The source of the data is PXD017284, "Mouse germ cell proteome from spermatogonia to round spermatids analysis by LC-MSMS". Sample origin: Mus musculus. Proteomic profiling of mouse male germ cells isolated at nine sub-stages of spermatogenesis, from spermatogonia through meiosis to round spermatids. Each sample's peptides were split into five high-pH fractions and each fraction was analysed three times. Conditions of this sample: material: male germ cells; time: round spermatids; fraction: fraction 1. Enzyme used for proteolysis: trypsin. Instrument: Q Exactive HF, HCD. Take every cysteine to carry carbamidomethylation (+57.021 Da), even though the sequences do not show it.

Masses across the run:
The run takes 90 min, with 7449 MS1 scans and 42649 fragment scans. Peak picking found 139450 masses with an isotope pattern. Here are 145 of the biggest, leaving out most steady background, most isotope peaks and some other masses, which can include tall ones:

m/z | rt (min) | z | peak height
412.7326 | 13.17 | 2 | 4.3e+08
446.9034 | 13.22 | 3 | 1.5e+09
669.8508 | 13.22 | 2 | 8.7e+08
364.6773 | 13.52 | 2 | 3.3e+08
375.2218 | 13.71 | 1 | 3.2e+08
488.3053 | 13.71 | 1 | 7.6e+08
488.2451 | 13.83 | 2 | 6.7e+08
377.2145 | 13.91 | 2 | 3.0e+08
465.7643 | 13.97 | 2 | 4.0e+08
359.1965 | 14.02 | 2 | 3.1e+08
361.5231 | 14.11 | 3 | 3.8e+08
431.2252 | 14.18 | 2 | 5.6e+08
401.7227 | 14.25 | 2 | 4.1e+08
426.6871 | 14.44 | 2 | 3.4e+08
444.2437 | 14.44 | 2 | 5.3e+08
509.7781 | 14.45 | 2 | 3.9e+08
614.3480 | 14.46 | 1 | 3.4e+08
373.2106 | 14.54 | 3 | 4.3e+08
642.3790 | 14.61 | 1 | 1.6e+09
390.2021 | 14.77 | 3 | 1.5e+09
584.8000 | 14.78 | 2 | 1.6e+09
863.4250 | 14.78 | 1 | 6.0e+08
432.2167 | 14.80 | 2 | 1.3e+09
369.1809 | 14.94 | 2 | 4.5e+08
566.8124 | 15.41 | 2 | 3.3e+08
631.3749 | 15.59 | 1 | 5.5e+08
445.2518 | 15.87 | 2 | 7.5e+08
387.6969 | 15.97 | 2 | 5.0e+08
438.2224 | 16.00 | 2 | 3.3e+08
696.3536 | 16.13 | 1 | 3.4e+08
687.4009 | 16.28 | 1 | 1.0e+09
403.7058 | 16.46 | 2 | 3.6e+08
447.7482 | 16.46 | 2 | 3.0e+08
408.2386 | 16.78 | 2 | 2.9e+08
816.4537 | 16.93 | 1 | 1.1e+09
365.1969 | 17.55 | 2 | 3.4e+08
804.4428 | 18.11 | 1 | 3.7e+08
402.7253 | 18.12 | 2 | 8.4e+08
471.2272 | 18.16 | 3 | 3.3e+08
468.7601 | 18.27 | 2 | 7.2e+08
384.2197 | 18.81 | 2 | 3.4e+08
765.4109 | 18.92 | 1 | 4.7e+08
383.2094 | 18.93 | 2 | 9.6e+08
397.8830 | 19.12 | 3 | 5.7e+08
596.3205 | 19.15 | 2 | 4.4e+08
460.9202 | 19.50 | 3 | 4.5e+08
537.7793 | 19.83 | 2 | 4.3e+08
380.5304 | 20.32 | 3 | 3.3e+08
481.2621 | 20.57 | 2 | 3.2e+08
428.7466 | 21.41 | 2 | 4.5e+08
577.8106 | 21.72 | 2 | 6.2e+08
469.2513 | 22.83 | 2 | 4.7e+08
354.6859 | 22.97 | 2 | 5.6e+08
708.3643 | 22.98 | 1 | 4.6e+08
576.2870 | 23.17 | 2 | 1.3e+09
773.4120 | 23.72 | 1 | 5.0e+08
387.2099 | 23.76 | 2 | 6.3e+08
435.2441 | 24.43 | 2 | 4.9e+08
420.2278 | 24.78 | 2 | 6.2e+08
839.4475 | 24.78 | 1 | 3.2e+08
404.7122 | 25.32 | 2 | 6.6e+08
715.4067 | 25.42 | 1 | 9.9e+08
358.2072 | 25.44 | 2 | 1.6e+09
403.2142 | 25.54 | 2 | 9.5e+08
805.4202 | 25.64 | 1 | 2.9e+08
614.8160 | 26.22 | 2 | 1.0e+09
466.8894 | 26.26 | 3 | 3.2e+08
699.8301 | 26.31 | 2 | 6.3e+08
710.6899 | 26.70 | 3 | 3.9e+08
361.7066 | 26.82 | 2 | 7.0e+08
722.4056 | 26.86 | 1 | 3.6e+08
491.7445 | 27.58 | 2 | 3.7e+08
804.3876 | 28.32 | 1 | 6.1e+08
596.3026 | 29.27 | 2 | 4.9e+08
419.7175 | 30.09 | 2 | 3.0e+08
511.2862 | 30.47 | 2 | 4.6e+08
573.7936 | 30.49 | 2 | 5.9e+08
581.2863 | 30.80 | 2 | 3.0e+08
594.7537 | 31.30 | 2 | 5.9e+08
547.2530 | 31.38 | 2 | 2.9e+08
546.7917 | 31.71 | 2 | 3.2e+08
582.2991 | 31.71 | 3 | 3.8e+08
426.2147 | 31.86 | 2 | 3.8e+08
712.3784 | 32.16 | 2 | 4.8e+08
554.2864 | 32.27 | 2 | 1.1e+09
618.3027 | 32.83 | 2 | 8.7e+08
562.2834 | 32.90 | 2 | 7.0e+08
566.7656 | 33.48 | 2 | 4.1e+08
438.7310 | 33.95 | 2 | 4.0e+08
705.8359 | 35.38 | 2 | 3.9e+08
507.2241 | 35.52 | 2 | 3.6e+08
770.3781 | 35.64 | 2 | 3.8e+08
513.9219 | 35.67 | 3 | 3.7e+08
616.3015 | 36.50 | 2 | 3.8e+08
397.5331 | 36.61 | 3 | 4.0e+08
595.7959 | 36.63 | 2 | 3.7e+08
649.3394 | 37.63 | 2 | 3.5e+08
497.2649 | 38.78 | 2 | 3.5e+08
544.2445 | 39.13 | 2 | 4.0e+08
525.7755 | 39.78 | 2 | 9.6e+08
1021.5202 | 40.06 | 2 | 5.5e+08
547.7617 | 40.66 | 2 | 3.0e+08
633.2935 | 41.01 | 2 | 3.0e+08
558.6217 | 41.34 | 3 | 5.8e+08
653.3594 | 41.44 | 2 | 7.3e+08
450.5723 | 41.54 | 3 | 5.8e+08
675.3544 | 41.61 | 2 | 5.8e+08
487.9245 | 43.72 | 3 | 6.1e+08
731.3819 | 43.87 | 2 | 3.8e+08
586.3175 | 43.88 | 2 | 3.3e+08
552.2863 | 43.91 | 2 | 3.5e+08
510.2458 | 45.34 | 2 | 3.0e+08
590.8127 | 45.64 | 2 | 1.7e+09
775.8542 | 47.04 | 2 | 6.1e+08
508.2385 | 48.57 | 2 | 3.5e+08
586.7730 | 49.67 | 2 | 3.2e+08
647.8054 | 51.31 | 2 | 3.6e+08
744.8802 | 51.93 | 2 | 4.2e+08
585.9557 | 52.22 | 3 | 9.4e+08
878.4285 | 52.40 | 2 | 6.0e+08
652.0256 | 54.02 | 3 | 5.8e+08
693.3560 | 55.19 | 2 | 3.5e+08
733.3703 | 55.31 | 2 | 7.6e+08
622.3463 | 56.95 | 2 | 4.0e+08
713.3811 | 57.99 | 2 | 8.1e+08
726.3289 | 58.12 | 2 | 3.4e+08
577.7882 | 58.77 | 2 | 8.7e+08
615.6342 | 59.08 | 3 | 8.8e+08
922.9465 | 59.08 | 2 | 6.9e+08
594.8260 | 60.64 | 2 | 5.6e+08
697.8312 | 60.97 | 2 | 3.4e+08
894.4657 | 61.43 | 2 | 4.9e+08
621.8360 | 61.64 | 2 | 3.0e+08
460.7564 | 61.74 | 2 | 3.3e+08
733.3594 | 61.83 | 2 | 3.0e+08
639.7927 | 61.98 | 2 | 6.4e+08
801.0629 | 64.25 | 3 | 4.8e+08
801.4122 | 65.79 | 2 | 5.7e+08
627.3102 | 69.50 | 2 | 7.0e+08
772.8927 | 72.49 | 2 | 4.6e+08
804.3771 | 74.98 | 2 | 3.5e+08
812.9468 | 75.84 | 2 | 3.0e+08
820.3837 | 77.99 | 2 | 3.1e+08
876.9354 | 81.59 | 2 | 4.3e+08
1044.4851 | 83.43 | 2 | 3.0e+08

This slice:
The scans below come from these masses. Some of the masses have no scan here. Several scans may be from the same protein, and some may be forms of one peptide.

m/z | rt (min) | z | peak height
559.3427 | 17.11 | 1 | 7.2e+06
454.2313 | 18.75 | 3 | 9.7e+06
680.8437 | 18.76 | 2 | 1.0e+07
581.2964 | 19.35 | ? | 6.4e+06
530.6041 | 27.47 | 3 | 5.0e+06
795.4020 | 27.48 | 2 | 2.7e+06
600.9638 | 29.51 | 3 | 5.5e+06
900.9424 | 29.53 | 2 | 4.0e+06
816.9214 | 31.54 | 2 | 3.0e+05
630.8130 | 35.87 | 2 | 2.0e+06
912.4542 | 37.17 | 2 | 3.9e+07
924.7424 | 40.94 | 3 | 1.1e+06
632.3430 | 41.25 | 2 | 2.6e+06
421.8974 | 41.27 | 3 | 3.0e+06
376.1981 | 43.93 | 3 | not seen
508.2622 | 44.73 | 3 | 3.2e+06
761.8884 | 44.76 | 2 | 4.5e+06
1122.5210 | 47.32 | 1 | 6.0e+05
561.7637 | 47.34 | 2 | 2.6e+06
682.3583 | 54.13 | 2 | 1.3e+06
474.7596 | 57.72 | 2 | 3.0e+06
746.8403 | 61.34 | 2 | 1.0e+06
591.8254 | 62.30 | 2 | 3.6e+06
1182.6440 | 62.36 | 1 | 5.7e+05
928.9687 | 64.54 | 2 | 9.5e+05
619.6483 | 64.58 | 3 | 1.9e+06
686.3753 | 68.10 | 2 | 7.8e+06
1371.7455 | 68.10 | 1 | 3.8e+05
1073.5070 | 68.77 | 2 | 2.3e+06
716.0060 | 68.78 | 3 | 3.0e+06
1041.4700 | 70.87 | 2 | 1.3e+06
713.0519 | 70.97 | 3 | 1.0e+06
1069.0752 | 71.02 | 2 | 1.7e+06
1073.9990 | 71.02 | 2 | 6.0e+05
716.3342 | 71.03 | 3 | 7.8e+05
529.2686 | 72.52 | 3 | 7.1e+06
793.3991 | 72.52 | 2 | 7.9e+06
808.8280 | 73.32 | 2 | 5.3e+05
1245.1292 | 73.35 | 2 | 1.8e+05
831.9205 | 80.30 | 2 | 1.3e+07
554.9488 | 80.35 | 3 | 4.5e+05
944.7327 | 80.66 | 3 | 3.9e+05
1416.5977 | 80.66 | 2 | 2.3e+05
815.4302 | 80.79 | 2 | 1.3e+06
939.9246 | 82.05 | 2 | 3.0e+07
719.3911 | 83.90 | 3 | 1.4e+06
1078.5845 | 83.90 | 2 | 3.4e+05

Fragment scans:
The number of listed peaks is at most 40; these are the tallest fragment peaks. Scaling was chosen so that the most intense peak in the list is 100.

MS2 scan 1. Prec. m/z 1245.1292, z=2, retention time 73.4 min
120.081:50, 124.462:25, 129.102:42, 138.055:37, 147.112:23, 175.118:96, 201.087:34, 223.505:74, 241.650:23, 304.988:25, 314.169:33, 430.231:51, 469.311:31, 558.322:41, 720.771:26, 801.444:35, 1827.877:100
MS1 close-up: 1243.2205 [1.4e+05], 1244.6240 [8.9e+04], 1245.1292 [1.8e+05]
Peak annotations: y17 (1827.88) | y4 (430.23) | imm. F (120.08) | y1-H2O (129.10) | y5 (558.32) | y7 (801.44) | b2 (201.09) | b3 (314.17) | y1 (147.11)
Candidates, best first:
1) EALFSLGPEELGSLEDKDKPDAK at M+1 | 90%
Protein: Ubiquitin carboxyl-terminal hydrolase 40 (Usp40, Q8BWR4)

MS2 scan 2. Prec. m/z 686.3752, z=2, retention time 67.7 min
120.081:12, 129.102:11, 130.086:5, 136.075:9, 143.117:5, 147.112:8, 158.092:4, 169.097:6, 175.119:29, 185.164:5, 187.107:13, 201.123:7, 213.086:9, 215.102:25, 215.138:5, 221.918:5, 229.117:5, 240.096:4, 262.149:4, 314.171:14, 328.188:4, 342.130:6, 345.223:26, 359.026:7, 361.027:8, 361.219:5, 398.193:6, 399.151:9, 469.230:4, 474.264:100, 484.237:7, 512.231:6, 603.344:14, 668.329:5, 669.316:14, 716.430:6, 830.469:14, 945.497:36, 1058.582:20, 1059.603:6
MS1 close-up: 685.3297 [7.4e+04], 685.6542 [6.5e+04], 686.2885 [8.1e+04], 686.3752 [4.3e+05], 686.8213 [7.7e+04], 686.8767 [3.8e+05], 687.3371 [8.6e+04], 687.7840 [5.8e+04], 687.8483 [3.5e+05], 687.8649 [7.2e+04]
Peak annotations: y8 (945.50) | y1 (175.12) | b2 (215.10) | y9 (1058.58) | b3 (314.17) | y5 (603.34) | y7 (830.47) | a2 (187.11) | y6 (716.43) | y3 (361.22) | y1-NH3 (158.09) | y2 (262.15) | internal DVI (328.19)
Candidates, best first:
1) VDVIDNIEIVSR | 99%
Protein: Nuclear pore membrane glycoprotein 210-like (Nup210l, Q9D2F7)

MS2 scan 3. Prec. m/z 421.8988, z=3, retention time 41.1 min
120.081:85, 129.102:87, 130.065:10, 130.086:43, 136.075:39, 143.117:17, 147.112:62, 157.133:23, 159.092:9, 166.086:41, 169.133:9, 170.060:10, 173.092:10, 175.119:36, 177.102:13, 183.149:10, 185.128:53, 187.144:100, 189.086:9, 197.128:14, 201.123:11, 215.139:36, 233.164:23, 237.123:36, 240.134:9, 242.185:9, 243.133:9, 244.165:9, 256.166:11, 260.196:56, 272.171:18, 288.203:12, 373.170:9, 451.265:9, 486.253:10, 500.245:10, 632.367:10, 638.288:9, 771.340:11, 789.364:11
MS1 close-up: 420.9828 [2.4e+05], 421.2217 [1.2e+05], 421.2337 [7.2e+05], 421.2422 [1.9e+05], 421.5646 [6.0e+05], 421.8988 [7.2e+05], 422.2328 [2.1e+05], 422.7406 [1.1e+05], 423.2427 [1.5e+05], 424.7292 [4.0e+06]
Peak annotations: a2 (187.14) | y1-H2O (129.10) | y1 (147.11) | y2 (260.20) | y1-NH3 (130.09) | b2 (215.14) | b2-H2O (197.13) | y4-H2O (486.25) | y5 (632.37) | b5-H2O (500.25) | y2-H2O (242.19) | internal KED (373.17)
Candidates, best first:
1) TLESSLKEDIK at M+1 | 85%
Protein: Protein TOPAZ1 (Topaz1, E5FYH1)

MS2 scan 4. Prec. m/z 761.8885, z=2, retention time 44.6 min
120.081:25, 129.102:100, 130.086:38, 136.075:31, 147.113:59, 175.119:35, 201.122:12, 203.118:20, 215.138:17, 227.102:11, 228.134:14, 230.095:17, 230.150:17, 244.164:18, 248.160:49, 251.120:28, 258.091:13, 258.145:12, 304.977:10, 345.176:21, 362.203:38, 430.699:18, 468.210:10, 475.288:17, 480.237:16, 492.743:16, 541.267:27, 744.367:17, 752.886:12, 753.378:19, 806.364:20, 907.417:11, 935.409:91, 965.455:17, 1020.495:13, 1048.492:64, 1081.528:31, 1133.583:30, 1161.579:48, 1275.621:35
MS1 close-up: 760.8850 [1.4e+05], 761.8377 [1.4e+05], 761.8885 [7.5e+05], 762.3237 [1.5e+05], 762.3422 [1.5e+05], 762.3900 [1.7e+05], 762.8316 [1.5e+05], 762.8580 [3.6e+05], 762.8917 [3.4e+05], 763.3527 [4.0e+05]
Peak annotations: y1-H2O (129.10) | b7 (935.41) | b8 (1048.49) | y1 (147.11) | y2 (248.16) | b9 (1161.58) | y1-NH3 (130.09) | y3 (362.20) | b10 (1275.62) | imm. Y (136.08) | a9 (1133.58) | y3-NH3 (345.18) | b6 (806.36) | p-NH3^2+ (753.38) | y4 (475.29) | y2-H2O (230.15) | internal LN (228.13) | a8 (1020.50) | p-H2O^2+ (752.89) | a7 (907.42) | b7^2+ (468.21)
Candidates, best first:
1) VREEYEEILNTK | 99%
Protein: Akirin-2 (Akirin2, B1AXD8)

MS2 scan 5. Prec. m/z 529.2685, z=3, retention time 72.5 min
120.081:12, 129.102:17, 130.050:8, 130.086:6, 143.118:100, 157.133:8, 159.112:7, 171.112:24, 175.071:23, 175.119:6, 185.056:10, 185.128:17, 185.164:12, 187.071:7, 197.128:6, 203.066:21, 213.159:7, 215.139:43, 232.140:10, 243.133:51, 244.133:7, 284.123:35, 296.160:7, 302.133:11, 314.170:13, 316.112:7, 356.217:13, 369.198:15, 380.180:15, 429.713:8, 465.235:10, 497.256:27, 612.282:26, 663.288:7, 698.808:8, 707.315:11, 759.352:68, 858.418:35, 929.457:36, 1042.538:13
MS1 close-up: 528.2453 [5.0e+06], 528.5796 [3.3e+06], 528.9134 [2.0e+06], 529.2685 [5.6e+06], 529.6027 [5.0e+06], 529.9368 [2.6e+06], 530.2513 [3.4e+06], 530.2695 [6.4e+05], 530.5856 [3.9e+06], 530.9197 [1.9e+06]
Peak annotations: internal AV-CO (143.12) | y6 (759.35) | internal LE (243.13) | internal LE-CO (215.14) | y8 (929.46) | y7 (858.42) | b3-H2O (284.12) | y4 (497.26) | y5 (612.28) | internal AV (171.11) | a2 (175.07) | b2 (203.07) | internal LA (185.13) | y6^2+ (380.18) | y3 (369.20) | y9 (1042.54) | internal LEL (356.22) | internal ELA (314.17) | internal VL-CO (185.16) | imm. F (120.08) | b3 (302.13) | y8^2+ (465.24) | y2 (232.14) | b2-H2O (185.06) | internal LA-CO (157.13) | y7^2+ (429.71) | internal VL (213.16) | internal ELA-H2O (296.16) | y1 (175.12)
Candidates, best first:
1) DSVLELAVFDQHGR | 99%
Protein: Nuclear pore membrane glycoprotein 210-like (Nup210l, Q9D2F7)

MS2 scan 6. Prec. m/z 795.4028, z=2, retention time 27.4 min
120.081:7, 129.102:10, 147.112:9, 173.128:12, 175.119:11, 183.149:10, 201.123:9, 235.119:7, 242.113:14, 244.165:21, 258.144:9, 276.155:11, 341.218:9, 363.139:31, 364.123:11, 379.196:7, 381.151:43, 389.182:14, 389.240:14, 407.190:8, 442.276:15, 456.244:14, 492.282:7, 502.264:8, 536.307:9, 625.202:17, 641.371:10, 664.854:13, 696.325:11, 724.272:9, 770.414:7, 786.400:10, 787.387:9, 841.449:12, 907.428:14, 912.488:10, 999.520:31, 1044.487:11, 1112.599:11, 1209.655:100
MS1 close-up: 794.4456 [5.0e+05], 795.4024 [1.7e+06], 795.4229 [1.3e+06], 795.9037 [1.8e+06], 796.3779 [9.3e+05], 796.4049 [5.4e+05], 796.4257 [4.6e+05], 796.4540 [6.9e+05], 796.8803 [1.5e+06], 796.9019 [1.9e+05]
Peak annotations: y12 (1209.66) | b3 (381.15) | y10 (999.52) | b3-H2O (363.14) | y4 (442.28) | y13-H2O^2+ (664.85) | internal IS-CO (173.13) | y8 (841.45) | y1 (175.12) | b3-NH3 (364.12) | y11 (1112.60) | y9 (912.49) | p-H2O^2+ (786.40) | y6 (641.37) | internal IS (201.12) | internal HP (235.12) | y7 (770.41)
Candidates, best first:
1) ENHPISAAEAQPIGR | 99%
Protein: Interleukin-1 receptor-associated kinase 1-binding protein 1 (Irak1bp1, Q9ESJ7)

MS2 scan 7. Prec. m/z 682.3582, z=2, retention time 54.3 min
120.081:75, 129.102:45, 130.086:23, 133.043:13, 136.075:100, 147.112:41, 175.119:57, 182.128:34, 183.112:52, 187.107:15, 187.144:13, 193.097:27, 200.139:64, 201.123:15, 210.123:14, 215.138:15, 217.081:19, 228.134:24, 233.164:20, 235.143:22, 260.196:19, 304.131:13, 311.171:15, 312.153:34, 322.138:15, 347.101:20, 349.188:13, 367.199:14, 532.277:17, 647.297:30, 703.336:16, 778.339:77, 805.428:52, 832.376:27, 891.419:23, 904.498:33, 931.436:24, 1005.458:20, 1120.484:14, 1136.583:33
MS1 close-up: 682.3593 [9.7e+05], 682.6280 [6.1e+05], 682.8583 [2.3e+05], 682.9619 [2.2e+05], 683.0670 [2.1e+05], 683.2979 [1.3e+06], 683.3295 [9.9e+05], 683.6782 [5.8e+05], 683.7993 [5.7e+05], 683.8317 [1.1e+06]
Peak annotations: a2 (200.14) | y7 (805.43) | y1-H2O (129.10) | y1 (147.11) | b3-NH3 (312.15) | y10 (1136.58) | y8 (904.50) | b2 (228.13) | y1-NH3 (130.09) | y2 (260.20) | b3-H2O (311.17) | b2-H2O (210.12)
Candidates, best first:
1) QVTMVSESEILK | 90%
Protein: Constitutive coactivator of peroxisome proliferator-activated receptor gamma (Fam120b, Q6RI63)
Looks chimeric with: GSTDNLMDDIER/2 at m/z 683.30, with y1 (175.12) | y5 (647.30) | y6 (778.34) | y7 (891.42) | y8 (1005.46) | y9 (1120.48)

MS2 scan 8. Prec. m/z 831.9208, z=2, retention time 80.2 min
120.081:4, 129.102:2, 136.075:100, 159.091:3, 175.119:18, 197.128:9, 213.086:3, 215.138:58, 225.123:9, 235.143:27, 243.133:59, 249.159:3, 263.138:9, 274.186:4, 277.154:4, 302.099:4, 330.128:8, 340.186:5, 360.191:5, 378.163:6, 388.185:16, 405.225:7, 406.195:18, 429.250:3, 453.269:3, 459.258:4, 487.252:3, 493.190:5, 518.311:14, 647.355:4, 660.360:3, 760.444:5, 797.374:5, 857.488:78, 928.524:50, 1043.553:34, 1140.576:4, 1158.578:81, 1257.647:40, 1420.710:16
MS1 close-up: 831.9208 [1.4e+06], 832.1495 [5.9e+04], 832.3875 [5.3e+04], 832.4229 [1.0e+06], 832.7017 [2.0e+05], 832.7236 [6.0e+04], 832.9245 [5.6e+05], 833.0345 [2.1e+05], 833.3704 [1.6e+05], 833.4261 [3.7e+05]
Peak annotations: imm. Y (136.08) | y10 (1158.58) | y7 (857.49) | b2 (243.13) | a2 (215.14) | y8 (928.52) | y11 (1257.65) | y9 (1043.55) | internal YV-CO (235.14) | y1 (175.12) | b3 (406.20) | b3-H2O (388.19) | y12 (1420.71) | y4 (518.31) | b2-H2O (225.12) | internal YV (263.14) | internal VDD (330.13) | y3 (405.23) | internal YVD (378.16) | internal PLE (340.19) | y6 (760.44) | internal YVDD (493.19) | y2 (274.19) | y5 (647.36) | internal LY (277.15) | y10-H2O (1140.58) | internal DDA (302.10) | y7^2+ (429.25) | internal PLEL (453.27) | b4-H2O (487.25) | internal LY-CO (249.16)
Candidates, best first:
1) ELYVDDAPLELMVR | 99%
Protein: Nuclear pore membrane glycoprotein 210-like (Nup210l, Q9D2F7)

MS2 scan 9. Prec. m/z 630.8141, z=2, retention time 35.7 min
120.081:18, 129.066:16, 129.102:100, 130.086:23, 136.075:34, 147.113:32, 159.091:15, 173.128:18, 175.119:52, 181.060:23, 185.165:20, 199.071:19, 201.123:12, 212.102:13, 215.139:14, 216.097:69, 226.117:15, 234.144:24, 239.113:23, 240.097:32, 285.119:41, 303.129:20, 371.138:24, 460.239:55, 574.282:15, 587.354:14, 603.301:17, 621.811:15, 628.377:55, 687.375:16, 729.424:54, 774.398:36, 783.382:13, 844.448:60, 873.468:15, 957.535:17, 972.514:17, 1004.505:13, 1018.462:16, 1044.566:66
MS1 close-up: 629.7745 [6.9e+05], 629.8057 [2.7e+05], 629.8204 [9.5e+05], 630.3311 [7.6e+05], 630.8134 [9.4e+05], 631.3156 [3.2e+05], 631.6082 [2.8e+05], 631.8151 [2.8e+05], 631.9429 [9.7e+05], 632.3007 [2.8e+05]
Peak annotations: y1-H2O (129.10) | y4 (460.24) | y7 (774.40) | y1 (147.11) | b2-NH3 (240.10) | y2 (234.14) | b3-NH3 (371.14) | y1-NH3 (130.09) | b2-H2O (239.11) | p-H2O^2+ (621.81) | y8 (873.47) | y5 (574.28) | y9 (1004.51) | b7-H2O (783.38)
Candidates, best first:
1) QQMVSLNPESK | 99%
Protein: Constitutive coactivator of peroxisome proliferator-activated receptor gamma (Fam120b, Q6RI63)

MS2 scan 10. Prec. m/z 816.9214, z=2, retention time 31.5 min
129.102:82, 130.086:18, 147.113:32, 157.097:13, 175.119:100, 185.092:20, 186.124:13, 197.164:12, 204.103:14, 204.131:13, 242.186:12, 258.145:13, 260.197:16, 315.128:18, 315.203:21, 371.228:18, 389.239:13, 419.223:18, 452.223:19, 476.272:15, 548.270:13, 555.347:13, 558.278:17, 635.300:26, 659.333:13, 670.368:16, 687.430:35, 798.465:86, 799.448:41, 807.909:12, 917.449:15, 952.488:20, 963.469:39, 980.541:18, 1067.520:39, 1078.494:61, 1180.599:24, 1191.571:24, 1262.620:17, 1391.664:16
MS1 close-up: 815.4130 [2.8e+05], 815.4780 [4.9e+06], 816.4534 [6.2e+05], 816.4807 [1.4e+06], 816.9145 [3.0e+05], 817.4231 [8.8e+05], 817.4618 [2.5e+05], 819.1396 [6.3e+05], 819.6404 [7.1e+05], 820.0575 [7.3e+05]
Peak annotations: y1-H2O (129.10) | y10 (1078.49) | y9 (963.47) | y1 (147.11) | y6 (635.30) | y11 (1191.57) | b9-H2O (980.54) | y4 (419.22) | b3 (371.23) | y1-NH3 (130.09) | y12 (1262.62) | y13 (1391.66) | b6 (670.37) | y5 (548.27) | b5 (555.35) | y2-NH3 (258.15) | p-H2O^2+ (807.91) | b2 (242.19)
Candidates, best first:
1) KLEALN(deam)SQLSEGSQK | 99%
Protein: Meiotic nuclear division protein 1 homolog (Mnd1, Q8K396)

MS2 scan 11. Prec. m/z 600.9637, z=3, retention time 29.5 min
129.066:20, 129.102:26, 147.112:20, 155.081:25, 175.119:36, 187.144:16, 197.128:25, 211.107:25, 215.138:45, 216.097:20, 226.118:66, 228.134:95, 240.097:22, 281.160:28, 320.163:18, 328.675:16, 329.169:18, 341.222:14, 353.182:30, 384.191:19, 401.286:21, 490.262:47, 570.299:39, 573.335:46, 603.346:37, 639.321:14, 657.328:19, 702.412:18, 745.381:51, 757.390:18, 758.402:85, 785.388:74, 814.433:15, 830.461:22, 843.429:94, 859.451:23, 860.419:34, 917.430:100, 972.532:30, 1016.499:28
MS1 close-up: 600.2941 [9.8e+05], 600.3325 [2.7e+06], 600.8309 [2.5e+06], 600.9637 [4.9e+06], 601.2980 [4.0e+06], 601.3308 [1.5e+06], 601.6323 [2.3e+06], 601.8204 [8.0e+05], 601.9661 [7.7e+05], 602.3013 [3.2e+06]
Peak annotations: y9 (917.43) | b7 (785.39) | y7 (745.38) | y5 (573.34) | b5 (570.30) | y1 (175.12) | y10 (1016.50) | y3 (401.29) | b6 (657.33) | b7-H2O^2+ (384.19) | b6^2+ (329.17) | a7 (757.39) | b6-H2O^2+ (320.16) | b6-H2O (639.32)
Candidates, best first:
1) RPSTQSQVGDGDGDLIR | 99%
Protein: Ras-related protein Rab-36 (Rab36, Q8CAM5)

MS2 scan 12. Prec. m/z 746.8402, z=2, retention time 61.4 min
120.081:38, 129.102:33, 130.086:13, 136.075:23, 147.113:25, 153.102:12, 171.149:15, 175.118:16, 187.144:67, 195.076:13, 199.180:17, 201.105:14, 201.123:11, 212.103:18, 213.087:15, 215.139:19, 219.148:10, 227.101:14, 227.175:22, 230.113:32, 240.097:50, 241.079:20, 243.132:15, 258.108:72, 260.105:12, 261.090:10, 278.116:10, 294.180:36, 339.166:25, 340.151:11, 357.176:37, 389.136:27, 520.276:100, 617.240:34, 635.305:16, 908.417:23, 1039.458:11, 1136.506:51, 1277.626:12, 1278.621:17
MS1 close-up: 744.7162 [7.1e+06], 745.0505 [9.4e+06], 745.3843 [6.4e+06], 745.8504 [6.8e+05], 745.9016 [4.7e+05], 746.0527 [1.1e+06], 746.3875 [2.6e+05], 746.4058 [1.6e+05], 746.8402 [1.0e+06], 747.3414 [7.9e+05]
Peak annotations: y4 (520.28) | b2 (258.11) | y9 (1136.51) | b2-H2O (240.10) | imm. F (120.08) | b3 (357.18) | y2 (294.18) | internal PMCID (617.24) | y1-H2O (129.10) | a2 (230.11) | b3-H2O (339.17) | y1 (147.11) | y7 (908.42) | b2-NH3 (241.08) | y5 (635.31) | internal DP (213.09) | internal PE (227.10) | y1-NH3 (130.09) | y8 (1039.46) | b3-NH3 (340.15)
Candidates, best first:
1) QEVPMCIDPEFK | 99%
Protein: Constitutive coactivator of peroxisome proliferator-activated receptor gamma (Fam120b, Q6RI63)

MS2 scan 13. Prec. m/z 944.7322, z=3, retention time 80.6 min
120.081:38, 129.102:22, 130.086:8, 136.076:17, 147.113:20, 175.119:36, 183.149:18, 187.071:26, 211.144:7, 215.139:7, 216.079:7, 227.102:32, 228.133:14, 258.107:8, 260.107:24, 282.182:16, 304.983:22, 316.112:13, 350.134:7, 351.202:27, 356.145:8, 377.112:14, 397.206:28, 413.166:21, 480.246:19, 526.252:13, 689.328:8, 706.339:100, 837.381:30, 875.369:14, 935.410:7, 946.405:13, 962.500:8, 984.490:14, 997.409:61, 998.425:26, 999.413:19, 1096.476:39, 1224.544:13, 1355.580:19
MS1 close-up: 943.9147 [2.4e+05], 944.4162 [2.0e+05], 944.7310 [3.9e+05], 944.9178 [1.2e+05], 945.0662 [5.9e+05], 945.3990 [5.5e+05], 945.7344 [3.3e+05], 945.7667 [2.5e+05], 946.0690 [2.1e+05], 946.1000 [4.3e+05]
Peak annotations: y6 (706.34) | y8 (997.41) | y9 (1096.48) | imm. F (120.08) | internal EP (227.10) | y7 (837.38) | internal PIAD (397.21) | y3 (351.20) | b2 (187.07) | internal MQ (260.11) | y1-H2O (129.10) | b4 (413.17) | y1 (147.11) | y11 (1355.58) | y4 (480.25) | internal PI-CO (183.15) | imm. Y (136.08) | internal PIA (282.18) | internal QV (228.13) | b8 (875.37) | b5 (526.25) | b3 (316.11) | y10 (1224.54) | b9 (946.41) | internal PEE (356.15) | y1-NH3 (130.09) | internal ADY (350.13) | internal PI (211.14)
Candidates, best first:
1) ADEPIADYAAMDDVMQVCMPEEGFK | 99%
Protein: Ubiquitin carboxyl-terminal hydrolase 48 (Usp48, Q3V0C5)

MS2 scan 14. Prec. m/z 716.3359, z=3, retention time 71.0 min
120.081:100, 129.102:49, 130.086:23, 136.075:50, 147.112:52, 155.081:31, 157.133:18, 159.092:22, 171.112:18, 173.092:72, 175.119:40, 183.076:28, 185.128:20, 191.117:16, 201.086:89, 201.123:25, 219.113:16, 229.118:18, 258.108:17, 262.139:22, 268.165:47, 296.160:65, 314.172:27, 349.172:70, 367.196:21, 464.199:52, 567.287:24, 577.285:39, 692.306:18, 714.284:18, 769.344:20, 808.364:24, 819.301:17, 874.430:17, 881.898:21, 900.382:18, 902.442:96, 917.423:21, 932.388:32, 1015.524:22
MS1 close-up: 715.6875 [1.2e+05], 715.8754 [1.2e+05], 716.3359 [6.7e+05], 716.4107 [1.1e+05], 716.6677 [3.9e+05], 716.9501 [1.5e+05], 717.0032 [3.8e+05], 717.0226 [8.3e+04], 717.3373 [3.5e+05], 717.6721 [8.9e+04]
Peak annotations: imm. F (120.08) | y8 (902.44) | b2 (201.09) | a2 (173.09) | y3 (349.17) | b3-H2O (296.16) | y4 (464.20) | y1 (147.11) | y1-H2O (129.10) | y5 (577.29) | b2-H2O (183.08) | b3 (314.17) | internal LD-CO (201.12) | y14^2+ (808.36) | y1-NH3 (130.09) | y9 (1015.52) | y2 (262.14) | y16^2+ (917.42) | b4-H2O (367.20) | y15^2+ (881.90) | internal AI (185.13) | y6 (692.31) | internal AI-CO (157.13) | internal LD (229.12) | internal AF (219.11) | internal AF-CO (191.12)
Candidates, best first:
1) EAIAFTDCSHLPLDLN(deam)SDK | 99%
Protein: Nuclear pore membrane glycoprotein 210-like (Nup210l, Q9D2F7)

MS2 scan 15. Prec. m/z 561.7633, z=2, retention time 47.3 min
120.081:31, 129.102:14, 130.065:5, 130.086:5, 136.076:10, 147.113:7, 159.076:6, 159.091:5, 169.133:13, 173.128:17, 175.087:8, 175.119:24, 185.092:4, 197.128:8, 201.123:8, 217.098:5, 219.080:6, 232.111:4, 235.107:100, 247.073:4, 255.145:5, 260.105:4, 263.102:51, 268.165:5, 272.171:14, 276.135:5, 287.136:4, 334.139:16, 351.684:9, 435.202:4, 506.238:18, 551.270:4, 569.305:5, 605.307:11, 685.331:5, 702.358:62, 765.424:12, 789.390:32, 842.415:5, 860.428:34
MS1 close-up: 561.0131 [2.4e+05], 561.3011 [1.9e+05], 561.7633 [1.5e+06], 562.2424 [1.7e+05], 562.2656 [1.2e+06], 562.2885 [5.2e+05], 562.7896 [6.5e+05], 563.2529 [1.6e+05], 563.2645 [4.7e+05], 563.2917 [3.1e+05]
Peak annotations: a2 (235.11) | y6 (702.36) | b2 (263.10) | y8 (860.43) | y7 (789.39) | imm. F (120.08) | y1 (175.12) | y4 (506.24) | b3 (334.14) | internal PV-CO (169.13) | y5 (605.31) | y6^2+ (351.68) | internal PV (197.13) | internal AS (159.08) | internal PVA (268.17) | y8-H2O (842.42) | y6-NH3 (685.33) | y2-NH3 (287.14) | internal SP (185.09) | y3 (435.20)
Candidates, best first:
1) DFASPVAMER | 99%
Protein: Dynein axonemal intermediate chain 7 (Dnai7, Q6TDU8)

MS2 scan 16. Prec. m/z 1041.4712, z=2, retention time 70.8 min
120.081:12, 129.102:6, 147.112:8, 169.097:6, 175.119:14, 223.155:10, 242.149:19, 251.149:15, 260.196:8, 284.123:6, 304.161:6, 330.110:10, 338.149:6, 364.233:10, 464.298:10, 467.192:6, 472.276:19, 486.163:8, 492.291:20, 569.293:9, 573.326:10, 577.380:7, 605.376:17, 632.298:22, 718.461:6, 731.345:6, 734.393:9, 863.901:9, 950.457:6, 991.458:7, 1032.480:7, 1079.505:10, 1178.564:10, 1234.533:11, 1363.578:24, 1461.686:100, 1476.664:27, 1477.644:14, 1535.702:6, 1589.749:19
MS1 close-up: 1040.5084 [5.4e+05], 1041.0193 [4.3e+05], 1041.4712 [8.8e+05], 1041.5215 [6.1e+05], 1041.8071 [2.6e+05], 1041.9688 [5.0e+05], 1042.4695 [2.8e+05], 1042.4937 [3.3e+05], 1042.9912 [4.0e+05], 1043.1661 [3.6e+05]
Peak annotations: y13 (1461.69) | y1 (175.12) | b3-H2O (330.11) | y9 (1079.51) | y10 (1178.56) | y6 (734.39) | internal PAD (284.12) | y8 (950.46) | y13^2+ (731.35)
Candidates, best first:
1) ESMSSVPADVETDESVLMR | 90%
Protein: Histone RNA hairpin-binding protein (Slbp, P97440)

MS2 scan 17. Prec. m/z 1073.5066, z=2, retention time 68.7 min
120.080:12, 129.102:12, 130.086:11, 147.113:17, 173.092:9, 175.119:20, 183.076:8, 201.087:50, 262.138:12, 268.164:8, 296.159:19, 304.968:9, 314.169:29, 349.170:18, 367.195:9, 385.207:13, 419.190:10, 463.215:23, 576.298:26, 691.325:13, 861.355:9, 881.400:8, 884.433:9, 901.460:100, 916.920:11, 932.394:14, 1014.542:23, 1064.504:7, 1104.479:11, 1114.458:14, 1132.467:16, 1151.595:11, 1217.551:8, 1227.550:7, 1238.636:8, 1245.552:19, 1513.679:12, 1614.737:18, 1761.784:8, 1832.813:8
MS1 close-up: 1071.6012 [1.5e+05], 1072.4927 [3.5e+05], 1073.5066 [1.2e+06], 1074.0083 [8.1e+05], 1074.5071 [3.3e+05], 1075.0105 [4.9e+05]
Relative to scan 14, the neutral mass is about 0.99 Da lighter. Recurring here: scan 14's b2, b3, y1, y2 and y3. Shifted by that mass: that scan's y4 to 463.22, y5 to 576.30, y6 to 691.33, y8 to 901.46, y9 to 1014.54.
Peak annotations: y8 (901.46) | b2 (201.09) | b3 (314.17) | y5 (576.30) | y4 (463.22) | y9 (1014.54) | b3-H2O (296.16) | b11 (1245.55) | y3 (349.17) | y14 (1614.74) | y1 (147.11) | b10 (1132.47) | b10-H2O (1114.46) | y6 (691.33) | b4 (385.21) | y1-H2O (129.10) | y2 (262.14) | y13 (1513.68) | imm. F (120.08) | y16^2+ (916.92) | y10 (1151.60) | a10 (1104.48) | y1-NH3 (130.09) | y8-NH3 (884.43) | b4-H2O (367.20) | a2 (173.09) | y15^2+ (881.40) | y16 (1832.81) | a11 (1217.55) | b2-H2O (183.08) | y11 (1238.64) | y15 (1761.78) | b11-H2O (1227.55) | p-H2O^2+ (1064.50)
Candidates, best first:
1) EAIAFTDCSHLPLDLNSDK | 99%
Protein: Nuclear pore membrane glycoprotein 210-like (Nup210l, Q9D2F7)

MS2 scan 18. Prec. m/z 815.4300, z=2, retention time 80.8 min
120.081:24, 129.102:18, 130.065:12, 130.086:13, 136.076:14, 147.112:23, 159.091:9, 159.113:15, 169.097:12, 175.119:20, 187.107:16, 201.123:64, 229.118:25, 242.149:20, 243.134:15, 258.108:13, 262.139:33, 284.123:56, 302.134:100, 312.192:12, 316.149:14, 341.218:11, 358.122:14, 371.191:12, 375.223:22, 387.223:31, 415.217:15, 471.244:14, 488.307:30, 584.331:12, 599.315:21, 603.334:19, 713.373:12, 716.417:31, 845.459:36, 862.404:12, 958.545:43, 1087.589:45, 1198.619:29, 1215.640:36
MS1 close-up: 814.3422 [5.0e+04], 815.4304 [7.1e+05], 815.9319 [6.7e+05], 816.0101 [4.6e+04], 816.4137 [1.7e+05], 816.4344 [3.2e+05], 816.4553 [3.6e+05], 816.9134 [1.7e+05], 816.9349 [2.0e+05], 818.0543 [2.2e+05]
Peak annotations: b3 (302.13) | internal DI-CO (201.12) | b3-H2O (284.12) | y9 (1087.59) | y8 (958.55) | y7 (845.46) | y10 (1215.64) | y2 (262.14) | a4 (387.22) | y6 (716.42) | y4 (488.31) | y10-NH3 (1198.62) | internal DI (229.12) | y1 (147.11) | y3 (375.22) | y10-H2O^2+ (599.32) | internal IQ (242.15) | y5 (603.33) | y1-H2O (129.10) | b2 (187.11) | a2 (159.11) | b4 (415.22) | internal EL (243.13) | internal LELD (471.24) | internal SDI (316.15) | internal QE (258.11) | y1-NH3 (130.09) | b2-H2O (169.10) | y12-H2O^2+ (713.37) | internal IQE (371.19)
Candidates, best first:
1) VSDIQELELDLIDK | 99%
Protein: Nuclear pore membrane glycoprotein 210-like (Nup210l, Q9D2F7)

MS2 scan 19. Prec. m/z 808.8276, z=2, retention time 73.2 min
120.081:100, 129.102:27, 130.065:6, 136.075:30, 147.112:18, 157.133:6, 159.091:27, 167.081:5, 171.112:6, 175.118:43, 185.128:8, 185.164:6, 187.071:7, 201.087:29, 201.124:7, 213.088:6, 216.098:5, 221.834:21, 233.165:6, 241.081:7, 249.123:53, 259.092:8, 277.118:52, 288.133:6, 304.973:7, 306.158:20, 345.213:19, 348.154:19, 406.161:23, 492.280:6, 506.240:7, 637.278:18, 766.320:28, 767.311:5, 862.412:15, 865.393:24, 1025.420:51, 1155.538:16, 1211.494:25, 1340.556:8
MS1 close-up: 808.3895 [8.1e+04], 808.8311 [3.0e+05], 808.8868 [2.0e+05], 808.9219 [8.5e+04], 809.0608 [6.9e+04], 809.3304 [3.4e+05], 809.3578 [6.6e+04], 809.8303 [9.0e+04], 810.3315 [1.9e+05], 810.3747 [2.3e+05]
Peak annotations: imm. F (120.08) | a2 (249.12) | b2 (277.12) | y8 (1025.42) | y1 (175.12) | internal AE (201.09) | y6 (766.32) | imm. W (159.09) | y9 (1211.49) | y7 (865.39) | b3 (406.16) | y2 (306.16) | y5 (637.28) | internal EE (259.09) | y10 (1340.56) | y4 (506.24) | internal EE-H2O (241.08)
Candidates, best first:
1) FEEWCVEMAEMR | 99%
Protein: Ubiquitin carboxyl-terminal hydrolase 48 (Usp48, Q3V0C5)

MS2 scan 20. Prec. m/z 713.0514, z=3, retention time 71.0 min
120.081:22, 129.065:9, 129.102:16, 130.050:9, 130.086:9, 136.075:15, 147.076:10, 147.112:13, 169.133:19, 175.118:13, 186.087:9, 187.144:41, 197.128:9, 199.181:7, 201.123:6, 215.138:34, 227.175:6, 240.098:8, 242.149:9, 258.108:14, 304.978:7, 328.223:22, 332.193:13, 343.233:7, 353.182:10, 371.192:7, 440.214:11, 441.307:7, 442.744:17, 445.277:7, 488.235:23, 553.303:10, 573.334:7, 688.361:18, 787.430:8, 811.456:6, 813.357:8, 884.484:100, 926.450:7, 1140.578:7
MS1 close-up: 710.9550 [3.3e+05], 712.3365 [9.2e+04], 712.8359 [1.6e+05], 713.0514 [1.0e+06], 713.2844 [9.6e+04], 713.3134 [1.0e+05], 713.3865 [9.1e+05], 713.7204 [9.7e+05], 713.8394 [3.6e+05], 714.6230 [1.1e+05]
Peak annotations: y8 (884.48) | a2 (187.14) | b2 (215.14) | b3 (328.22) | y6 (688.36) | y8^2+ (442.74) | y1-H2O (129.10) | internal QE (258.11) | y3 (332.19) | y1 (147.11) | internal PVDQ (440.21) | internal LQE-H2O (353.18) | internal AN (186.09) | b2-H2O (197.13) | internal LQ (242.15) | y1-NH3 (130.09) | y7 (787.43) | internal QE-H2O (240.10) | b10 (1140.58) | internal LQE (371.19) | internal IL-CO (199.18) | y5 (573.33) | b4 (441.31) | y4 (445.28) | internal IL (227.18)
Candidates, best first:
1) TILLQEEANQIPVDQLGQK | 99%
Protein: Ubiquitin carboxyl-terminal hydrolase 40 (Usp40, Q8BWR4)

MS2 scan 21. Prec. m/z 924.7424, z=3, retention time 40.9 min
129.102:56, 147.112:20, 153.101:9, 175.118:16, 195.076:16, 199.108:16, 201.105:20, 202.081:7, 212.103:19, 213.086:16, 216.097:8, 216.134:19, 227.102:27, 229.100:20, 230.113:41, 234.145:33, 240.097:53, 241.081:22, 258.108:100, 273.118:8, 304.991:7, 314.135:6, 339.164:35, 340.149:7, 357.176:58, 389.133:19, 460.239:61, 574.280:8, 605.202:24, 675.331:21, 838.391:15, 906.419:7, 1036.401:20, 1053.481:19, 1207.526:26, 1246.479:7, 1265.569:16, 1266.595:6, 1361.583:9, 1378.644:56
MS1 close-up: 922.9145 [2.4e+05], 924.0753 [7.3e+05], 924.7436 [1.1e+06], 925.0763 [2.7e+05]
Peak annotations: b2 (258.11) | y4 (460.24) | b3 (357.18) | y12 (1378.64) | y1-H2O (129.10) | b2-H2O (240.10) | a2 (230.11) | b3-H2O (339.16) | y2 (234.15) | internal PE (227.10) | y21^2+ (1207.53) | internal PMCTD (605.20) | b2-NH3 (241.08) | y6 (675.33) | internal PM-CO (201.11) | y1 (147.11) | internal PM (229.10) | internal PMC (389.13) | internal NP (212.10) | y2-H2O (216.13) | y9 (1053.48) | internal PE-CO (199.11) | y7 (838.39) | y5 (574.28) | internal SQ (216.10) | b11-H2O (1246.48) | b3-NH3 (340.15) | internal PES (314.14)
Candidates, best first:
1) QEVPMCTDSESKPEVSQYTNPESK at M+2 | 90%
Protein: Constitutive coactivator of peroxisome proliferator-activated receptor gamma (Fam120b, Q6RI63)

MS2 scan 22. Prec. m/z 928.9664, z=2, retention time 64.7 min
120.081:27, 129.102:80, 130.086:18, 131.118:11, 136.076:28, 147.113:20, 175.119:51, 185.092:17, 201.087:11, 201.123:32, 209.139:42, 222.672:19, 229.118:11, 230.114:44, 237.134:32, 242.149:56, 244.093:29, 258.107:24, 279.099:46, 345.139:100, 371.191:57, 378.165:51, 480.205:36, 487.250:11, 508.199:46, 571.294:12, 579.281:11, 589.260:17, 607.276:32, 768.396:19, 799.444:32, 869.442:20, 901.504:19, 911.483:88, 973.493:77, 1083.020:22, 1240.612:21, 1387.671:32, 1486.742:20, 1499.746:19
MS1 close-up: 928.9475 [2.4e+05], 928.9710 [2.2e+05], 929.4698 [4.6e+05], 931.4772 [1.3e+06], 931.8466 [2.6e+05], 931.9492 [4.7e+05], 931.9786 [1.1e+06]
Peak annotations: y1-H2O (129.10) | b3 (371.19) | b2 (242.15) | y11 (1387.67) | imm. F (120.08) | y10 (1240.61) | y12 (1486.74) | y1 (147.11) | y7 (869.44) | y6 (768.40) | y1-NH3 (130.09)
Candidates, best first:
1) IQEVFEELTHQVQEK | 99%
Protein: Protein EURL homolog (Eurl, Q9D7G4)

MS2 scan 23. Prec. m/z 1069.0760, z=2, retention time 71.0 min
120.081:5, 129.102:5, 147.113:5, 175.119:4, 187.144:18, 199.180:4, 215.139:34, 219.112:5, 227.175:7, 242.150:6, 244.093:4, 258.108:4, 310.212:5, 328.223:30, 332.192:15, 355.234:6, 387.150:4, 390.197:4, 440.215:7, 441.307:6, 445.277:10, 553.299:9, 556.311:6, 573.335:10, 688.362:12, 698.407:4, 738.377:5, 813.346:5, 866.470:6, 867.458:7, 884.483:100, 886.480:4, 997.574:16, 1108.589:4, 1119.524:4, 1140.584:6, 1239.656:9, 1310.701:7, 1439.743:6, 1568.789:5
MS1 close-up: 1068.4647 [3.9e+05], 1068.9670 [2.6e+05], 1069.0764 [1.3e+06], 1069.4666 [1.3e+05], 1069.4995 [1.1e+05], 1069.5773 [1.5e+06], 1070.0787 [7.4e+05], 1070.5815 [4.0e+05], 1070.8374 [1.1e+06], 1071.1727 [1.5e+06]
The same neutral mass as scan 20, in a different charge state and at about the same time. Recurring here: scan 20's b4, b10, y1, y3, y4, y5, y6 and y8.
Peak annotations: y8 (884.48) | b2 (215.14) | b3 (328.22) | a2 (187.14) | y9 (997.57) | y3 (332.19) | y6 (688.36) | y4 (445.28) | y5 (573.34) | y11 (1239.66) | internal PVDQL (553.30) | y12 (1310.70) | y8-NH3 (867.46) | internal IL (227.18) | internal PVDQ (440.22) | internal LLQ (355.23) | internal LQ (242.15) | b4 (441.31) | y13 (1439.74) | y8-H2O (866.47) | b10 (1140.58) | y5-NH3 (556.31) | y14 (1568.79) | y1-H2O (129.10) | b3-H2O (310.21) | y1 (147.11) | internal QE (258.11) | internal IL-CO (199.18) | internal QEE (387.15) | y10-NH3 (1108.59) | b6 (698.41) | internal DQ (244.09)
Candidates, best first:
1) TILLQEEANQIPVDQLGQK | 99%
Protein: Ubiquitin carboxyl-terminal hydrolase 40 (Usp40, Q8BWR4)

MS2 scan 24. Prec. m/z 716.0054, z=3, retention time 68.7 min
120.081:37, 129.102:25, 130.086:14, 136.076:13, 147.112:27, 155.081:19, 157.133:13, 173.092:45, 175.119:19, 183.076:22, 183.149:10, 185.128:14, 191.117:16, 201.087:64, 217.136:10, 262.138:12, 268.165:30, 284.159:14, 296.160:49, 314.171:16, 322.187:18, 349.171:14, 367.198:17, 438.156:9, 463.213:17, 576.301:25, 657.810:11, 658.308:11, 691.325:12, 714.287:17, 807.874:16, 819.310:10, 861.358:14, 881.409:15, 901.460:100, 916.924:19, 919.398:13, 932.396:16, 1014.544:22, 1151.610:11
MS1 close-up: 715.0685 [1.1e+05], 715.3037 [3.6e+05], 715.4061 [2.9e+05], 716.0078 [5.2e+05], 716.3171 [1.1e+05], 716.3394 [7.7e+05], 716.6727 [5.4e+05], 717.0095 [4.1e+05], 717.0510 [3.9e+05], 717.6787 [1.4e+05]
The same neutral mass as scan 17, at another charge and at about the same time. The peaks in common include that scan's y4, y5, y6, y8, y9, y10, y15^2+ and y16^2+.
Peak annotations: y8 (901.46) | b2 (201.09) | b3-H2O (296.16) | a2 (173.09) | imm. F (120.08) | y1 (147.11) | y5 (576.30) | y1-H2O (129.10) | y9 (1014.54) | b2-H2O (183.08) | y16^2+ (916.92) | b4-H2O (367.20) | y4 (463.21) | b3 (314.17) | y14^2+ (807.87) | y15^2+ (881.41) | y3 (349.17) | y1-NH3 (130.09) | internal AI (185.13) | internal AI-CO (157.13) | y2 (262.14) | y6 (691.33) | y10 (1151.61)
Candidates, best first:
1) EAIAFTDCSHLPLDLNSDK | 99%
Protein: Nuclear pore membrane glycoprotein 210-like (Nup210l, Q9D2F7)

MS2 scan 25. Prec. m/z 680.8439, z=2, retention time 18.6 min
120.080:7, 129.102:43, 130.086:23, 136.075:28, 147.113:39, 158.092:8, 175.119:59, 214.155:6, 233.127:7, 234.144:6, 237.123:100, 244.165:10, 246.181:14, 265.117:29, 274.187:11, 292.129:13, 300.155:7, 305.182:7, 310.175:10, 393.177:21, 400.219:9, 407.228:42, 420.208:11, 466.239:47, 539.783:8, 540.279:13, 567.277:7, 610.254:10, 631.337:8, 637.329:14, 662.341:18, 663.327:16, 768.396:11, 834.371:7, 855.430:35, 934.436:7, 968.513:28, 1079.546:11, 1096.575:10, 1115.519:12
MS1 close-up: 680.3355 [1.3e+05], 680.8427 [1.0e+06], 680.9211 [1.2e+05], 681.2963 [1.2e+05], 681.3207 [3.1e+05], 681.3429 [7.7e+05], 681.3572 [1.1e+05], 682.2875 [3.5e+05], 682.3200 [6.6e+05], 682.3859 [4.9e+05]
Peak annotations: a2 (237.12) | internal QISH (466.24) | y1-H2O (129.10) | y1 (147.11) | y7 (855.43) | b2 (265.12) | y8 (968.51) | imm. Y (136.08) | y1-NH3 (130.09) | b3 (393.18) | y2 (246.18) | y9-NH3^2+ (540.28) | internal YQ (292.13) | b9 (1115.52) | y6 (768.40) | y9-NH3 (1079.55) | y9 (1096.58) | y5 (631.34) | y9-H2O^2+ (539.78)
Candidates, best first:
1) TYQISHQQEVK | 99%
Protein: Nuclear pore membrane glycoprotein 210-like (Nup210l, Q9D2F7)

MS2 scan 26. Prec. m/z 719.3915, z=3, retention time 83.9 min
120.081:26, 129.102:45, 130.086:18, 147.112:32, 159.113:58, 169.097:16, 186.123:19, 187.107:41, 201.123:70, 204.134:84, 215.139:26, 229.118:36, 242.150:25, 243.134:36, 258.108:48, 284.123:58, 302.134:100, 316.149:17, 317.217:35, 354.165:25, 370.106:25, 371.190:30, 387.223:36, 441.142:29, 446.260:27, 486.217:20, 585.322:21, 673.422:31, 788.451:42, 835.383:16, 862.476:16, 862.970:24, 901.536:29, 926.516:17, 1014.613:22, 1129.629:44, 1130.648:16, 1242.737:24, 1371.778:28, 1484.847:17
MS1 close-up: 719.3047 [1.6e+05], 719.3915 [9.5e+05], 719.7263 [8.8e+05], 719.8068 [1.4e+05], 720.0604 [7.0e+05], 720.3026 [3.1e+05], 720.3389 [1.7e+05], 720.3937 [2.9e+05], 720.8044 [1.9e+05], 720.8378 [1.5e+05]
Compared with scan 18, the neutral mass is about 526.31 Da heavier. The peaks in common include that scan's b2, b3 and y1. Shifted by that mass: scan 18's y2 to 788.45 (y7 here), y3 to 901.54 (y8 here), y4 to 1014.61 (y9 here), y5 to 1129.63 (y10 here), y6 to 1242.74 (y11 here).
Peak annotations: b3 (302.13) | y2 (204.13) | internal DI-CO (201.12) | b3-H2O (284.12) | y3^2+ (159.11) | internal QE (258.11) | y1-H2O (129.10) | y10 (1129.63) | y7 (788.45) | b2 (187.11) | internal DI (229.12) | internal EL (243.13) | y3 (317.22) | y1 (147.11) | y6 (673.42) | internal IQE (371.19) | y8 (901.54) | y12 (1371.78) | y4 (446.26) | internal EL-CO (215.14) | internal IQ (242.15) | y11 (1242.74) | y15-NH3^2+ (862.97) | y9 (1014.61) | internal DIQE (486.22) | y2-H2O (186.12) | y1-NH3 (130.09) | y13 (1484.85) | internal SDI (316.15) | b2-H2O (169.10) | y15-H2O^2+ (862.48)
Candidates, best first:
1) VSDIQELELDLIDKVEIGK | 99%
Protein: Nuclear pore membrane glycoprotein 210-like (Nup210l, Q9D2F7)

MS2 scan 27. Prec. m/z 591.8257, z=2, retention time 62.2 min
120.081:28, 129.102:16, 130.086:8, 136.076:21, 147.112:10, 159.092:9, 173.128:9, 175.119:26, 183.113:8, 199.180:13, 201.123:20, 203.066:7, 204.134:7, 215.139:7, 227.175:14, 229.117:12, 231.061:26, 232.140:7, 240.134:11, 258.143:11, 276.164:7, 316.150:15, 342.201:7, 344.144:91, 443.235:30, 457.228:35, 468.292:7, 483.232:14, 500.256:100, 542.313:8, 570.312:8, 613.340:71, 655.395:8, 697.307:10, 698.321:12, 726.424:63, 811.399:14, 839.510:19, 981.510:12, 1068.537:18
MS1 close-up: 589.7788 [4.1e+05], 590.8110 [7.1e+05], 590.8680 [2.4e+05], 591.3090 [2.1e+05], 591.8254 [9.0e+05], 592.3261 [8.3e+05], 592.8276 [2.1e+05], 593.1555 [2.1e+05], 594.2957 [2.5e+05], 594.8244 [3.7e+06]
Peak annotations: y5 (500.26) | b3 (344.14) | y6 (613.34) | y7 (726.42) | b4 (457.23) | y4 (443.24) | y1 (175.12) | b2 (231.06) | internal DL-CO (201.12) | y8 (839.51) | a3 (316.15) | internal LL (227.18) | y5-NH3 (483.23) | internal LL-CO (199.18) | internal DL (229.12) | b5 (570.31) | a2 (203.07) | internal DLL (342.20)
Candidates, best first:
1) DDLLLIGPGNR | 99%
Protein: Nuclear pore membrane glycoprotein 210-like (Nup210l, Q9D2F7)

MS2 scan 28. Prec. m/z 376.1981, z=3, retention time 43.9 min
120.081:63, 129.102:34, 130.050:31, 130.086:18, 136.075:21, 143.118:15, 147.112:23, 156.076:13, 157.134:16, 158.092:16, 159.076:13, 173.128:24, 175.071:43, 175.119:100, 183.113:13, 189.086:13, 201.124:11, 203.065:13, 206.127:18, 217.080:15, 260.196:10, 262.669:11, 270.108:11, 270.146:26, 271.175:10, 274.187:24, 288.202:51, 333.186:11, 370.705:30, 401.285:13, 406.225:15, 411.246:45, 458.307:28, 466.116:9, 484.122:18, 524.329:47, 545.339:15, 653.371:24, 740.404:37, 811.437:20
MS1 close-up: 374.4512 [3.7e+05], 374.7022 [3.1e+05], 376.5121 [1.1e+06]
Peak annotations: y1 (175.12) | y4 (524.33) | y3 (411.25) | a2 (175.07) | y6 (740.40) | y6^2+ (370.71) | internal SL-CO (173.13) | y5 (653.37) | y2 (274.19) | y7 (811.44) | y3^2+ (206.13) | y1-NH3 (158.09) | internal SE (217.08) | y7^2+ (406.23) | internal SE-CO (189.09) | b2 (203.07) | internal AS (159.08) | internal SL-H2O (183.11) | y4^2+ (262.67) | internal SL (201.12)
Candidates, best first:
1) DSLASELHVR | 99%
Protein: Protein EURL homolog (Eurl, Q9D7G4)

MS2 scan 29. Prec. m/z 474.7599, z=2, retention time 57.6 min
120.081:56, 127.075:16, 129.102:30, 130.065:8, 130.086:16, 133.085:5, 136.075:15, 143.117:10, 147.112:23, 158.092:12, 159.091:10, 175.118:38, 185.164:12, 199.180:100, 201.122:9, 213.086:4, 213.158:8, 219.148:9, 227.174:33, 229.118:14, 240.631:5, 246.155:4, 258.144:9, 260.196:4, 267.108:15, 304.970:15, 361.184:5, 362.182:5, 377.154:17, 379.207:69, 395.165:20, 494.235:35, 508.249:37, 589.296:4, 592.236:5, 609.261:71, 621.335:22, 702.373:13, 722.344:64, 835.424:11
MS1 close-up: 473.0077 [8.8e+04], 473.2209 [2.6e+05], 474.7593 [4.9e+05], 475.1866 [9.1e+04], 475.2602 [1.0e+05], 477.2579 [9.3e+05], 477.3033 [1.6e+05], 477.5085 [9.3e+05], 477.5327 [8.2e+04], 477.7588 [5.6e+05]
Peak annotations: a2 (199.18) | y5 (609.26) | y3 (379.21) | y6 (722.34) | imm. F (120.08) | y1 (175.12) | y4 (494.24) | b2 (227.17) | internal IN(deam) (229.12) | y1-NH3 (158.09) | y7 (835.42) | internal IN(deam)-CO (201.12) | y3-NH3 (362.18) | y5-NH3 (592.24)
Candidates, best first:
1) LLIN(deam)DFGR | 99%
Protein: Histone RNA hairpin-binding protein (Slbp, P97440)

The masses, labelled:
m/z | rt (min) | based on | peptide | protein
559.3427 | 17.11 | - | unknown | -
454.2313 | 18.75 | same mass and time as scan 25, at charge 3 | TYQISHQQEVK | Nup210l
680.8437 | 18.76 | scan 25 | TYQISHQQEVK | Nup210l
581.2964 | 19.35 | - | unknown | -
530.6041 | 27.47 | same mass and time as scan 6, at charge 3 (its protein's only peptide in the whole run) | ENHPISAAEAQPIGR | Irak1bp1 (rests on one peptide)
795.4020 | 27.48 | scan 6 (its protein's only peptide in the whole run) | ENHPISAAEAQPIGR | Irak1bp1 (rests on one peptide)
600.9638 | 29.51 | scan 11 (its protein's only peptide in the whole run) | RPSTQSQVGDGDGDLIR | Rab36 (rests on one peptide)
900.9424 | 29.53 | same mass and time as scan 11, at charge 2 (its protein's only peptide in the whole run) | RPSTQSQVGDGDGDLIR | Rab36 (rests on one peptide)
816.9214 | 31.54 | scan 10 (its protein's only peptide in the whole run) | KLEALN(deam)SQLSEGSQK | Mnd1 (rests on one peptide)
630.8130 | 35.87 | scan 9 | QQMVSLNPESK | Fam120b
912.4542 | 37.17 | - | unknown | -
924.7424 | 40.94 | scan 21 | QEVPMCTDSESKPEVSQYTNPESK at M+2 | Fam120b
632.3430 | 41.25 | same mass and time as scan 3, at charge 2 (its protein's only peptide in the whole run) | TLESSLKEDIK at M+1 | Topaz1 (rests on one peptide)
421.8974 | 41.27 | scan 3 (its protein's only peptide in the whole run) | TLESSLKEDIK at M+1 | Topaz1 (rests on one peptide)
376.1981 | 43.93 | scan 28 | DSLASELHVR | Eurl
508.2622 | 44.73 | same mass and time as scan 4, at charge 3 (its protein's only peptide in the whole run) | VREEYEEILNTK | Akirin2 (rests on one peptide)
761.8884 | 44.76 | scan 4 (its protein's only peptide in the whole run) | VREEYEEILNTK | Akirin2 (rests on one peptide)
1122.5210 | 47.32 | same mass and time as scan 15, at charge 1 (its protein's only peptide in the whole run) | DFASPVAMER | Dnai7 (rests on one peptide)
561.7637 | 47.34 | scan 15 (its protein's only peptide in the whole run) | DFASPVAMER | Dnai7 (rests on one peptide)
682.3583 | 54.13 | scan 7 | QVTMVSESEILK | Fam120b
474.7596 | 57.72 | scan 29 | LLIN(deam)DFGR | Slbp
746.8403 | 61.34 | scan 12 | QEVPMCIDPEFK | Fam120b
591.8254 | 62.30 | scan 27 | DDLLLIGPGNR | Nup210l
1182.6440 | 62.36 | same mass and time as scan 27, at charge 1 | DDLLLIGPGNR | Nup210l
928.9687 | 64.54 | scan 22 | IQEVFEELTHQVQEK | Eurl
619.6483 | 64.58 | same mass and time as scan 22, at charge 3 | IQEVFEELTHQVQEK | Eurl
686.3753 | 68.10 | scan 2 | VDVIDNIEIVSR | Nup210l
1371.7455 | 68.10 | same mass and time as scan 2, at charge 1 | VDVIDNIEIVSR | Nup210l
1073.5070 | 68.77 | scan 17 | EAIAFTDCSHLPLDLNSDK | Nup210l
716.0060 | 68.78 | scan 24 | EAIAFTDCSHLPLDLNSDK | Nup210l
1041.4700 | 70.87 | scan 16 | ESMSSVPADVETDESVLMR | Slbp
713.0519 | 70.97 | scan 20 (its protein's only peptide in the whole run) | TILLQEEANQIPVDQLGQK | Usp40 (rests on one peptide)
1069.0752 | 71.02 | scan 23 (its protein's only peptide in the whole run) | TILLQEEANQIPVDQLGQK | Usp40 (rests on one peptide)
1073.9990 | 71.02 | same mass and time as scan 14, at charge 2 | EAIAFTDCSHLPLDLN(deam)SDK | Nup210l
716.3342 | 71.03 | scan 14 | EAIAFTDCSHLPLDLN(deam)SDK | Nup210l
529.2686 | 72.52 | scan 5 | DSVLELAVFDQHGR | Nup210l
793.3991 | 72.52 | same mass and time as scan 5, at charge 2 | DSVLELAVFDQHGR | Nup210l
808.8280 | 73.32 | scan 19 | FEEWCVEMAEMR | Usp48
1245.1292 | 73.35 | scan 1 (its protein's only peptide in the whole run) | EALFSLGPEELGSLEDKDKPDAK at M+1 | Usp40 (rests on one peptide)
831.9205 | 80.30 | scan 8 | ELYVDDAPLELMVR | Nup210l
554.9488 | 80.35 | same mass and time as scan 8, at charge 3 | ELYVDDAPLELMVR | Nup210l
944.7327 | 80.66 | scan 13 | ADEPIADYAAMDDVMQVCMPEEGFK | Usp48
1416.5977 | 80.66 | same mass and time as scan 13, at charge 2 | ADEPIADYAAMDDVMQVCMPEEGFK | Usp48
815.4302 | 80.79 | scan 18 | VSDIQELELDLIDK | Nup210l
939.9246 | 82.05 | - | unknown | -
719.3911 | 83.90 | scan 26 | VSDIQELELDLIDKVEIGK | Nup210l
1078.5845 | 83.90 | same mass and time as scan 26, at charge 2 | VSDIQELELDLIDKVEIGK | Nup210l

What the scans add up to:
- Scans 1, 20 and 23: 2 peptides of Ubiquitin carboxyl-terminal hydrolase 40 (Usp40, Q8BWR4). These scans cover residues 67-89 and 350-368 of its 1235 residues.
- Scans 2, 5, 8, 14, 17, 18, 24, 25, 26 and 27: 8 peptides of Nuclear pore membrane glycoprotein 210-like (Nup210l, Q9D2F7). These scans cover residues 121-132, 135-148, 446-456, 575-593, 791-804, 976-994 and 1430-1440 of its 1881 residues.
- Scans 7, 9, 12 and 21: 4 peptides of Constitutive coactivator of peroxisome proliferator-activated receptor gamma (Fam120b, Q6RI63). These scans cover residues 326-348, 385-408 and 445-456 of its 786 residues.
- Scans 13 and 19: 2 peptides of Ubiquitin carboxyl-terminal hydrolase 48 (Usp48, Q3V0C5). These scans cover residues 446-457 and 1021-1045 of its 1052 residues.
- Scans 16 and 29: 2 peptides of Histone RNA hairpin-binding protein (Slbp, P97440). These scans cover residues 99-106 and 119-137 of its 275 residues.
- Scans 22 and 28: 2 peptides of Protein EURL homolog (Eurl, Q9D7G4). These scans cover residues 234-258 of its 290 residues.